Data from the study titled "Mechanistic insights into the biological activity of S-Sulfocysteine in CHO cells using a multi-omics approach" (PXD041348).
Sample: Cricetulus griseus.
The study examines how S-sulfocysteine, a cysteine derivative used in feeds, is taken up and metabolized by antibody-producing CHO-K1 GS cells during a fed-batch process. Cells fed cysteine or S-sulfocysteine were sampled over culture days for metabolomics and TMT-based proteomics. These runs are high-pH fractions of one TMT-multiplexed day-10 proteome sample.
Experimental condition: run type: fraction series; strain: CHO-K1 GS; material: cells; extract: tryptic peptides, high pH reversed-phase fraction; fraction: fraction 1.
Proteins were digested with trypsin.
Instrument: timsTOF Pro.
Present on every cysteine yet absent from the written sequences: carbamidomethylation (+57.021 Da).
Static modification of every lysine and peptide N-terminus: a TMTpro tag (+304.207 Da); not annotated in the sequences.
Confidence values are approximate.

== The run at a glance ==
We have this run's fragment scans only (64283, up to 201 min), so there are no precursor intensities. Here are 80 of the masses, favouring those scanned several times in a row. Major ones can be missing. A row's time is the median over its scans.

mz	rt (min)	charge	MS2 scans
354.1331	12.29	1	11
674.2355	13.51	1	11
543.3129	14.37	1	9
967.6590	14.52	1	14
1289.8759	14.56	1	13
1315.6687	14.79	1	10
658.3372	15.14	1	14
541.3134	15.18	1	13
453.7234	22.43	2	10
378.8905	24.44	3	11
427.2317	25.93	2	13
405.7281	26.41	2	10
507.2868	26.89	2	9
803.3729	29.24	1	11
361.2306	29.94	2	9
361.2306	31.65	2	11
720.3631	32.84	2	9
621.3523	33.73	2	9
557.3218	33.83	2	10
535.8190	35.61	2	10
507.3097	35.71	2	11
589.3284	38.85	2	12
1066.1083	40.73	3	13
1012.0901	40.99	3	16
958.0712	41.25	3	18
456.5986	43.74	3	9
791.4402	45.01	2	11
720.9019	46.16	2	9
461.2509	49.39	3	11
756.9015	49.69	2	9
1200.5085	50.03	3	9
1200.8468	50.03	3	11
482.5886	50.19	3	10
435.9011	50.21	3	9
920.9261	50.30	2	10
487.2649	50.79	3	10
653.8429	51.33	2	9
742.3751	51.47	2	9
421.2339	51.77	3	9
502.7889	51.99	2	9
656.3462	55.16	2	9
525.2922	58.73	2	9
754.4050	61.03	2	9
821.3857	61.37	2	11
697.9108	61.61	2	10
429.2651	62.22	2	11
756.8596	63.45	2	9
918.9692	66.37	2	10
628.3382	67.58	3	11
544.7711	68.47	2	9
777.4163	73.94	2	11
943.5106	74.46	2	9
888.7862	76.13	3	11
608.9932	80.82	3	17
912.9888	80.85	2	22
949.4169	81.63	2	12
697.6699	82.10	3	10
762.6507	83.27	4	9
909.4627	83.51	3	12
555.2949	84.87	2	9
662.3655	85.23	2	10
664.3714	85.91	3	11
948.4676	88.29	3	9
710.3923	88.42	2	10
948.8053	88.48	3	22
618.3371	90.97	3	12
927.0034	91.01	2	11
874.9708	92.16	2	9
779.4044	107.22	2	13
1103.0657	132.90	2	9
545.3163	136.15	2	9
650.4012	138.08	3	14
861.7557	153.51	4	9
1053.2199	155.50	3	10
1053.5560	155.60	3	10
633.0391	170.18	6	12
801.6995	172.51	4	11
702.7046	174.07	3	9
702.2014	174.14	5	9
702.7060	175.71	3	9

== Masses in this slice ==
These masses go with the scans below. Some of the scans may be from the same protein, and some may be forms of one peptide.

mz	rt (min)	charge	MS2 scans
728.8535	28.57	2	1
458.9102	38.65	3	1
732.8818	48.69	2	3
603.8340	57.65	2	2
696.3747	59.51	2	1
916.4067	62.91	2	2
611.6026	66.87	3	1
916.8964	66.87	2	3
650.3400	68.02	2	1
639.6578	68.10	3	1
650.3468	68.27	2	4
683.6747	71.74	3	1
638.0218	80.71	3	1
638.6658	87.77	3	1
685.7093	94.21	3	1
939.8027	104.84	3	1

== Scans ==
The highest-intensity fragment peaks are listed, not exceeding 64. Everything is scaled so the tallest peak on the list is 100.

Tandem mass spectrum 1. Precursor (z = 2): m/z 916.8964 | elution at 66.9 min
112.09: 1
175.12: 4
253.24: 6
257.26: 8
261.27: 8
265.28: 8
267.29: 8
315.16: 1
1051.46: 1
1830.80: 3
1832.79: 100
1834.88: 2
Likeliest peptide: DCSN[+0.9840]GCSAPFAADR, toss-up, 55%; else something else, toss-up, 45%
Protein: Branched-chain-amino-acid aminotransferase (Bcat1, A0A8C2M2P4), if the peptide is right
Ion assignments:
- 112.09: immonium R-NH3
- 175.12: y1
- 1051.46: y10
- 1832.79: prec

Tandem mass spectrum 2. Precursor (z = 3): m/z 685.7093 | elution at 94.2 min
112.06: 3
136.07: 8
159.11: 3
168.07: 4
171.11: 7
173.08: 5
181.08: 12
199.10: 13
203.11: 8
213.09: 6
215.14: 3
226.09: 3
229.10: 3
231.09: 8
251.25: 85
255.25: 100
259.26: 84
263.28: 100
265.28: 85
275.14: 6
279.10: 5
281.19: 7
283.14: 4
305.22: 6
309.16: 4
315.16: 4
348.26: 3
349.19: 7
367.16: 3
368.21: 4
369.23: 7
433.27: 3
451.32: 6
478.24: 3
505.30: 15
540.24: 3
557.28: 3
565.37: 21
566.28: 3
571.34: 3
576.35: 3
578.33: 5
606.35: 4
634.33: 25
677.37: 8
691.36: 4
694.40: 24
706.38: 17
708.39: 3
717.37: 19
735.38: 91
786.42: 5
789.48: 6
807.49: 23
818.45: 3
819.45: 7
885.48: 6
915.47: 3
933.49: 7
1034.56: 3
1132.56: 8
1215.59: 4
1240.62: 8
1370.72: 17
Likeliest peptide: AEETPTESVLENK, near certain, 99%
Protein: Nuclear autoantigenic sperm protein (Nasp, A0A8C2QDE0)
Ion assignments:
- 305.22: tag ion
- 348.26: a1
- 451.32: y1
- 505.30: b2
- 565.37: y2
- 606.35: a3
- 634.33: b3
- 677.37: y3-NH3
- 694.40: y3
- 717.37: b4-H2O
- 735.38: b4
- 789.48: y4-H2O
- 807.49: y4
- 915.47: b6-H2O
- 933.49: b6

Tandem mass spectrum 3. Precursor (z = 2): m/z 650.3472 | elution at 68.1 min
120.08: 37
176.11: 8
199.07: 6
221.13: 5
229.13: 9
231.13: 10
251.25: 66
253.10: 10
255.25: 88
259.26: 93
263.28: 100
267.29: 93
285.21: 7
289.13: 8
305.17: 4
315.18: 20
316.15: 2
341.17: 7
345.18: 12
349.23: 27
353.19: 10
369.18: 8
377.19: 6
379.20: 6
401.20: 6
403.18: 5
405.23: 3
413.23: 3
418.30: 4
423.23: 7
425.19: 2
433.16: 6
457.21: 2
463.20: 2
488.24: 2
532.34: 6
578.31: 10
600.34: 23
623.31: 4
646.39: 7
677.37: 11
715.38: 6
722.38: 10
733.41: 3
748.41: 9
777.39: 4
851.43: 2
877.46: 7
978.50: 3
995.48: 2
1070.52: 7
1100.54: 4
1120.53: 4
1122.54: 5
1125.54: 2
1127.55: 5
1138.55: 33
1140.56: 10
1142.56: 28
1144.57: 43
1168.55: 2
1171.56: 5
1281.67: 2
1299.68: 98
Likeliest peptide: GSEVAETFR, very likely, 90%
Protein: Branched-chain-amino-acid aminotransferase (Bcat1, A0A8C2M2P4)
Ion assignments:
- 120.08: immonium F
- 405.23: y3-H2O
- 423.23: y3
- 578.31: b3
- 623.31: y5
- 677.37: b4
- 722.38: y6
- 748.41: b5
- 851.43: y7
- 877.46: b6
- 978.50: b7
- 1299.68: prec

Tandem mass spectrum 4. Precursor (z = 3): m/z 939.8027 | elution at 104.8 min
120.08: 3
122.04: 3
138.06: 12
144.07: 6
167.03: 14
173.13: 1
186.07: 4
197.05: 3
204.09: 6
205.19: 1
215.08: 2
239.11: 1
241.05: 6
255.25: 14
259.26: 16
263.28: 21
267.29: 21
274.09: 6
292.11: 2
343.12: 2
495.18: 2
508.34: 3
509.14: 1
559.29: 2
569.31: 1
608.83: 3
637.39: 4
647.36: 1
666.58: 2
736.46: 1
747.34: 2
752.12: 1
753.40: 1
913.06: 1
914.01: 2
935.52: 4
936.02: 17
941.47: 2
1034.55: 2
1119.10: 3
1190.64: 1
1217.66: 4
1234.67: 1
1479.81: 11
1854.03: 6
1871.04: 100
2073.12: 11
Likeliest peptide: unknown

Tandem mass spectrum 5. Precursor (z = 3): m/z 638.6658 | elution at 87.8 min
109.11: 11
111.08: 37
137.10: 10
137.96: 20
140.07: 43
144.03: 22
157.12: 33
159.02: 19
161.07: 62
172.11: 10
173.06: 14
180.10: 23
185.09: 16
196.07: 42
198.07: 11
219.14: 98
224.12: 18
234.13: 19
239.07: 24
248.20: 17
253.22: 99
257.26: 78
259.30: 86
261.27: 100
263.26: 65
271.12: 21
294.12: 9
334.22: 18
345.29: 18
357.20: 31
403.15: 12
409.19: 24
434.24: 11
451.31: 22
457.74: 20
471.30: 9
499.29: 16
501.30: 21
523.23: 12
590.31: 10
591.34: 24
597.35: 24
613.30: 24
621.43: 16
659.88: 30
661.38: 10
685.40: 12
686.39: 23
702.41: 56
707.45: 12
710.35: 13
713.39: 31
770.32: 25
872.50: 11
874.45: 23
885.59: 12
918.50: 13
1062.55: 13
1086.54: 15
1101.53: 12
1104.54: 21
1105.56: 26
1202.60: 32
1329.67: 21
Likeliest peptide: GHVDPGETDLETALR, very likely, 90%
Protein: Bis(5'-nucleosyl)-tetraphosphatase [asymmetrical] (Nudt2, A0A9J7FJH6)
Ion assignments:
- 357.20: b4^2
- 434.24: b6^2
- 471.30: a2
- 499.29: b2
- 685.40: y6-NH3
- 702.41: y6
- 713.39: b4
- 918.50: y8
- 1086.54: y10-H2O
- 1104.54: y10

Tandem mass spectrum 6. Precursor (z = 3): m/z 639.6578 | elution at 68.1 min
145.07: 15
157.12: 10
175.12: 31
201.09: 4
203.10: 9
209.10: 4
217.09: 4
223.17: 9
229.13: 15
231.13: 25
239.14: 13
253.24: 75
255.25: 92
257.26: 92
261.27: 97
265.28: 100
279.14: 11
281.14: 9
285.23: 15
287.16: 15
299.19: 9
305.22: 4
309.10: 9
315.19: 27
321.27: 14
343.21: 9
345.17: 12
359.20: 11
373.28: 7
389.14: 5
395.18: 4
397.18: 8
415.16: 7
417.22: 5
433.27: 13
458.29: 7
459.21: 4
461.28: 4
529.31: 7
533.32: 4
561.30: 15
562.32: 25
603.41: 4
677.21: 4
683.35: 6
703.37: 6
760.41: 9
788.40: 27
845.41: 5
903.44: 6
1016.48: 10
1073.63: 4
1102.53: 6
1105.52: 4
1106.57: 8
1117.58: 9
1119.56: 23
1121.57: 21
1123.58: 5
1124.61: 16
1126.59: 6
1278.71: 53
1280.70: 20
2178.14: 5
Likeliest peptide: QEPELNGGSGDAVPSR, very likely, 90%
Protein: Nuclear autoantigenic sperm protein (Nasp, A0A8C2QDE0)
Ion assignments:
- 175.12: y1
- 305.22: tag ion
- 359.20: y3
- 433.27: b1
- 529.31: y5
- 562.32: b2
- 683.35: y7-H2O
- 845.41: y9
- 1016.48: y11

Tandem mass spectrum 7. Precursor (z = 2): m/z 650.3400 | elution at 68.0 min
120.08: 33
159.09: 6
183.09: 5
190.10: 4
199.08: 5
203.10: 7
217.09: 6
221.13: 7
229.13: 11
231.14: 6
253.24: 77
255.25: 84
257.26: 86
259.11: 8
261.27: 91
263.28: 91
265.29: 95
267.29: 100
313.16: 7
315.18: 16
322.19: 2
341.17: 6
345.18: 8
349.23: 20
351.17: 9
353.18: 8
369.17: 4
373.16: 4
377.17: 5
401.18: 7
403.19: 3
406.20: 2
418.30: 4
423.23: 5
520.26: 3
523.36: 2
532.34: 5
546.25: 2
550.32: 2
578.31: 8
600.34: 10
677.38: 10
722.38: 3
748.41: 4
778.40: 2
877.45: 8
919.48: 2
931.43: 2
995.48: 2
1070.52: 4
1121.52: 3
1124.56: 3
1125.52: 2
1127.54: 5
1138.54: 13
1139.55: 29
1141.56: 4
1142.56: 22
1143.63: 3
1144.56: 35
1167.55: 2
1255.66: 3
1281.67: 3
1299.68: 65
The same precursor as scan 3 and at about the same time. Shared peaks include that scan's b3, b4, b5, b6, y3 and y6.
Likeliest peptide: GSEVAETFR, very likely, 90%
Protein: Branched-chain-amino-acid aminotransferase (Bcat1, A0A8C2M2P4)
Ion assignments:
- 120.08: immonium F
- 353.18: y6-NH3^2
- 423.23: y3
- 550.32: a3
- 578.31: b3
- 677.38: b4
- 722.38: y6
- 748.41: b5
- 877.45: b6
- 1299.68: prec

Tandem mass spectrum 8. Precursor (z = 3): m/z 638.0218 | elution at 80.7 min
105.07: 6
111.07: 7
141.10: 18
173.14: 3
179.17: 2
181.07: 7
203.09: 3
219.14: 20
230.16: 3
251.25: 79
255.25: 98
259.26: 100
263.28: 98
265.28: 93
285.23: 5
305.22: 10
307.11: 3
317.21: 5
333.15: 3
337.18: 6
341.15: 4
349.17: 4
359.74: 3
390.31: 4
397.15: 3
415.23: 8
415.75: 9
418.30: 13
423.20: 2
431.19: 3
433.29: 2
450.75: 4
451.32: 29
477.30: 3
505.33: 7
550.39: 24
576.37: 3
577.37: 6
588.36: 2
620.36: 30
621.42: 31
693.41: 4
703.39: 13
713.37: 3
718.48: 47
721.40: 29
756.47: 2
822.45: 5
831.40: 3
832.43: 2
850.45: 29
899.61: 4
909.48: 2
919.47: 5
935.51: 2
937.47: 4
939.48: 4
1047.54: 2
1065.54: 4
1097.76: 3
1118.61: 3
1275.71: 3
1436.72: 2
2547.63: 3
Likeliest peptide: ISDTESQEPAVK, near certain, 99%
Protein: Palmitoyltransferase (I79_006680, G3H8I0)
Ion assignments:
- 305.22: tag ion
- 359.74: y4^2
- 390.31: a1
- 415.75: y5-NH3^2
- 418.30: b1
- 451.32: y1
- 505.33: b2
- 550.39: y2
- 620.36: b3
- 621.42: y3
- 693.41: a4
- 703.39: b4-H2O
- 718.48: y4
- 721.40: b4
- 822.45: a5
- 832.43: b5-H2O
- 850.45: b5
- 909.48: a6
- 919.47: b6-H2O
- 937.47: b6
- 1065.54: b7

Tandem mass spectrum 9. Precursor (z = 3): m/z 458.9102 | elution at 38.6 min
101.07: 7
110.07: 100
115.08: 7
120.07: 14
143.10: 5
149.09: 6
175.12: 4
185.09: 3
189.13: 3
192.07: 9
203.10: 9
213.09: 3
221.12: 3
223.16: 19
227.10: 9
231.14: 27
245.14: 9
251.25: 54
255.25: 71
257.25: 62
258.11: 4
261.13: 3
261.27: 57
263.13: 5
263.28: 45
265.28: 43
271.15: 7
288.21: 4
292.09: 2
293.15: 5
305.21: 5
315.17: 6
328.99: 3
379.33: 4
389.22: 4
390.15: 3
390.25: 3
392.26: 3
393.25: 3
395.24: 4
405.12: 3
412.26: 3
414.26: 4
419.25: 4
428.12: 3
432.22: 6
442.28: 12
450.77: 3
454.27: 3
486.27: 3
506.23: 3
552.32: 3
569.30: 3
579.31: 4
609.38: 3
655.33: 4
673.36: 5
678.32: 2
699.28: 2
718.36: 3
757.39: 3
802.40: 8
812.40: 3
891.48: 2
Likeliest peptide: HMEQIEQR, very likely, 95%
Protein: S phase cyclin A-associated protein in the endoplasmic reticulum isoform X1 (Scaper, A0A9J7JMI6)
Ion assignments:
- 101.07: immonium Q
- 110.07: immonium H
- 175.12: y1
- 305.21: tag ion
- 432.22: y3
- 442.28: b1
- 673.36: y5
- 802.40: y6
- 812.40: b4-H2O

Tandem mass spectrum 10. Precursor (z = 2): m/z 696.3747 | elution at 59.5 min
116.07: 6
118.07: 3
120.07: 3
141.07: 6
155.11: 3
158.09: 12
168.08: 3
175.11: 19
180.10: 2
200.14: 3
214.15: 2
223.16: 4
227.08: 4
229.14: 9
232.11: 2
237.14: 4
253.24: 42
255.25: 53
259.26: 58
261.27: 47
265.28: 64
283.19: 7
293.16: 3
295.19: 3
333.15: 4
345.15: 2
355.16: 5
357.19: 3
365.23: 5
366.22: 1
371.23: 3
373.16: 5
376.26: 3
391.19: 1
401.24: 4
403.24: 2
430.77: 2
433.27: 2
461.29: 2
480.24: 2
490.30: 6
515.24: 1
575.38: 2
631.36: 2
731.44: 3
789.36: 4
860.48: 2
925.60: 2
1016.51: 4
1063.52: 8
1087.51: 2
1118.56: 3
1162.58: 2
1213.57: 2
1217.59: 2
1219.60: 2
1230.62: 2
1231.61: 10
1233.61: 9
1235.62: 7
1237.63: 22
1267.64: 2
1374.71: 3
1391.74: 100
Likeliest peptide: ANLQEEEVR, very likely, 85%; else something else, long shot, 15%
Protein: RNA binding protein gene with multiple splicing (Rbpms, A0A8C2LG43)
Ion assignments:
- 158.09: y1-NH3
- 376.26: b1
- 403.24: y3
- 490.30: b2
- 515.24: y4-NH3
- 575.38: a3
- 731.44: b4
- 860.48: b5
- 1016.51: y8
- 1118.56: b7
- 1391.74: prec

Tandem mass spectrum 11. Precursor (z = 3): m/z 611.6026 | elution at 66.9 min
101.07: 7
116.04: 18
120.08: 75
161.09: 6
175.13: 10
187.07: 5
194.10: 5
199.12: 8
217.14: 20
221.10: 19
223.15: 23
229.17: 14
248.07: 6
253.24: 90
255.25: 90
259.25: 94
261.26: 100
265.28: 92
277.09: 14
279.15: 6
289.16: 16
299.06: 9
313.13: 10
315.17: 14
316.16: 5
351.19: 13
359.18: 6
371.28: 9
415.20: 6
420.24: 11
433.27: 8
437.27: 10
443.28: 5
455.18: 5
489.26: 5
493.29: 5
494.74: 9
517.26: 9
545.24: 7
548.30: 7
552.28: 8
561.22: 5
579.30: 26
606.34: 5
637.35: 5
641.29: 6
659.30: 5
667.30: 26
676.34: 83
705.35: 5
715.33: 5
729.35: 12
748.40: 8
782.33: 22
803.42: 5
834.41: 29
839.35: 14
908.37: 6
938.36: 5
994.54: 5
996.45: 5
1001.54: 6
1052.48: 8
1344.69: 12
Likeliest peptide: DCSN[+0.9840]GCSAPFAADR, toss-up, 45%; else something else, toss-up, 55%
Protein: Branched-chain-amino-acid aminotransferase (Bcat1, A0A8C2M2P4), if the peptide is right
Ion assignments:
- 120.08: immonium F
- 316.16: int(APF)
- 415.20: y4-NH3
- 420.24: b1
- 552.28: a2
- 659.30: y6-NH3
- 667.30: b3
- 676.34: y6
- 782.33: b4
- 834.41: y8
- 839.35: b5

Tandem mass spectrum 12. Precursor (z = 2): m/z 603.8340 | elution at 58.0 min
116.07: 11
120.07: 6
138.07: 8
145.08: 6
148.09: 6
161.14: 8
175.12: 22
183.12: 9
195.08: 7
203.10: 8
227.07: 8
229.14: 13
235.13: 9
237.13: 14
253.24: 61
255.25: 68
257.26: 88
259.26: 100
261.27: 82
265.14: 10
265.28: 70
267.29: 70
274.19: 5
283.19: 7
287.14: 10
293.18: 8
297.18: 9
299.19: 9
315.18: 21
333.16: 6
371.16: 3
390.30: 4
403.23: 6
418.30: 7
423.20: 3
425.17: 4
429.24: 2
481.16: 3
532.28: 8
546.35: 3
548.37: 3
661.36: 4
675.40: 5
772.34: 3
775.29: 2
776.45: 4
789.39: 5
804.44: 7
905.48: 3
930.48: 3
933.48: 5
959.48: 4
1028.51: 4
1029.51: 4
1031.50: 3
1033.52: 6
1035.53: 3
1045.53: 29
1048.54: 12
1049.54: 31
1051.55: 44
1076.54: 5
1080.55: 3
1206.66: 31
Against scan 10, this peptide measures about 185.08 Da lighter. Shared peaks include that scan's y3. Shifted by that mass: that scan's b4 to 546.35 (b2 here), b5 to 675.40 (b3 here), b7 to 933.48 (b5 here).
Likeliest peptide: LQEEEVR, likely, 80%; else something else, long shot, 20%
Protein: RNA binding protein gene with multiple splicing (Rbpms, A0A8C2LG43), if the peptide is right
Ion assignments:
- 175.12: y1
- 274.19: y2
- 390.30: a1
- 403.23: y3
- 418.30: b1
- 532.28: y4
- 546.35: b2
- 675.40: b3
- 772.34: y6-NH3
- 776.45: a4
- 789.39: y6
- 804.44: b4
- 933.48: b5
- 1206.66: prec

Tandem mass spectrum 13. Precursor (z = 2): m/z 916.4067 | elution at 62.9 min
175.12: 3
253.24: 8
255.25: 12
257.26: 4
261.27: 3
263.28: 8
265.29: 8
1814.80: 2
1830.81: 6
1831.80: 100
Likeliest peptide: DCSNGCSAPFAADR, toss-up, 60%; else something else, toss-up, 40%
Protein: Branched-chain-amino-acid aminotransferase (Bcat1, A0A8C2M2P4), if the peptide is right
Ion assignments:
- 175.12: y1
- 1831.80: prec

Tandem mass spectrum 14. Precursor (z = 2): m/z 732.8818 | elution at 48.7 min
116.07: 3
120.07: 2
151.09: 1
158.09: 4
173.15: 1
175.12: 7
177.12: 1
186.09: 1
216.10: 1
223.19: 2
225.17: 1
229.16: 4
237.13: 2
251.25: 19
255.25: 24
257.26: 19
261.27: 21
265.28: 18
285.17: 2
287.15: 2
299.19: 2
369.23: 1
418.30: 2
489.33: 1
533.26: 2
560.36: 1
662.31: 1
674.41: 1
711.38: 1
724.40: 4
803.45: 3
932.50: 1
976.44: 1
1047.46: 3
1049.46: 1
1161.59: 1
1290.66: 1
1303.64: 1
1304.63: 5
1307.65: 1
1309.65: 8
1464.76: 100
Likeliest peptide: IAANEETQER, very likely, 90%
Protein: Nuclear autoantigenic sperm protein (Nasp, A0A8C2QDE0)
Ion assignments:
- 158.09: y1-NH3
- 175.12: y1
- 418.30: b1
- 489.33: b2
- 533.26: y4
- 662.31: y5
- 674.41: b4
- 803.45: b5
- 932.50: b6
- 976.44: y8
- 1047.46: y9
- 1161.59: b8
- 1290.66: b9
- 1464.76: prec

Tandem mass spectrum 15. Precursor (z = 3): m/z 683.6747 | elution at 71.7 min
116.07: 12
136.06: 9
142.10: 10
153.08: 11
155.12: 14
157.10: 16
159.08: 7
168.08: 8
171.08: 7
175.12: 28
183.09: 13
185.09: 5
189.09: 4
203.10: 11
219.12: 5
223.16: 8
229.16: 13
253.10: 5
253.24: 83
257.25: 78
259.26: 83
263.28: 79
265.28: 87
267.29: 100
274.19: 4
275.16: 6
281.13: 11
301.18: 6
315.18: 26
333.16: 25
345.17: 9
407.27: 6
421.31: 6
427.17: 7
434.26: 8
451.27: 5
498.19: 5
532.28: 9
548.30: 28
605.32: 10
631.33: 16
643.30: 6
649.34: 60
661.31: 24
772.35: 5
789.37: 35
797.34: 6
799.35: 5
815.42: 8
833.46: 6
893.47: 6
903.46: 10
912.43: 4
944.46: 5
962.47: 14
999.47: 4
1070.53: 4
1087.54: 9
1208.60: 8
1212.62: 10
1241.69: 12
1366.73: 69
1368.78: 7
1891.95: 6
Likeliest peptide: ENTPSEANLQEEEVR, near certain, 99%
Protein: RNA binding protein gene with multiple splicing (Rbpms, A0A8C2LG43)
Ion assignments:
- 175.12: y1
- 274.19: y2
- 434.26: b1
- 532.28: y4
- 548.30: b2
- 631.33: b3-H2O
- 643.30: y5-H2O
- 649.34: b3
- 661.31: y5
- 772.35: y6-NH3
- 789.37: y6
- 815.42: b5-H2O
- 944.46: b6-H2O
- 962.47: b6
- 999.47: y8-NH3
- 1070.53: y9-NH3
- 1087.54: y9

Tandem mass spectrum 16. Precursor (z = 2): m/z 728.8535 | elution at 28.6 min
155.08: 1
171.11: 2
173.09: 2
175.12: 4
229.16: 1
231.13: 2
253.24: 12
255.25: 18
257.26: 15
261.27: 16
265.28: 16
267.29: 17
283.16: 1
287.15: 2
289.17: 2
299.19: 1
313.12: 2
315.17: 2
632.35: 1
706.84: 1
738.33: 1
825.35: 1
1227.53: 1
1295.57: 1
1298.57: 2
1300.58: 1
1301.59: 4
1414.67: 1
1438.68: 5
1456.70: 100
Likeliest peptide: PTESGSCSTAR, very likely, 90%
Protein: WD repeat-containing protein 37 (Wdr37, G3GR89)
Ion assignments:
- 175.12: y1
- 632.35: b3
- 738.33: y7
- 825.35: y8
- 1456.70: prec

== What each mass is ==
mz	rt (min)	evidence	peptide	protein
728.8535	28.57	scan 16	PTESGSCSTAR	Wdr37
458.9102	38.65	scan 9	HMEQIEQR	Scaper
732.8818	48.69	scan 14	IAANEETQER	Nasp
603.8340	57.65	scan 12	LQEEEVR (uncertain)	Rbpms, if the peptide is right
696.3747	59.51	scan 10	ANLQEEEVR	Rbpms
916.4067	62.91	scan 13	DCSNGCSAPFAADR (uncertain)	Bcat1, if the peptide is right
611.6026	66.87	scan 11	DCSN[+0.9840]GCSAPFAADR (only a guess)	Bcat1, if the peptide is right
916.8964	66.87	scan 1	DCSN[+0.9840]GCSAPFAADR (uncertain)	Bcat1, if the peptide is right
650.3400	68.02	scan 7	GSEVAETFR	Bcat1
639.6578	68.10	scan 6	QEPELNGGSGDAVPSR	Nasp
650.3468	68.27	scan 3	GSEVAETFR	Bcat1
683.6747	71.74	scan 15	ENTPSEANLQEEEVR	Rbpms
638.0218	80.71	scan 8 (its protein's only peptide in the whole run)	ISDTESQEPAVK	Palmitoyltransferase (G3H8I0) (rests on one peptide)
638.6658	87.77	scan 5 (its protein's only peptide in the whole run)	GHVDPGETDLETALR	Nudt2 (rests on one peptide)
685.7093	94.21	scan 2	AEETPTESVLENK	Nasp
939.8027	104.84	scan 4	no label	-

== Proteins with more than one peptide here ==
- Scans 2, 6 and 14: 3 peptides of Nuclear autoantigenic sperm protein (Nasp, A0A8C2QDE0). These scans cover residues 440-449, 472-484 and 719-734 of its 777 residues.
- Scans 10 and 15: 2 peptides of RNA binding protein gene with multiple splicing (Rbpms, A0A8C2LG43). These scans cover residues 10-24 of its 262 residues. Scan 12 may belong here too.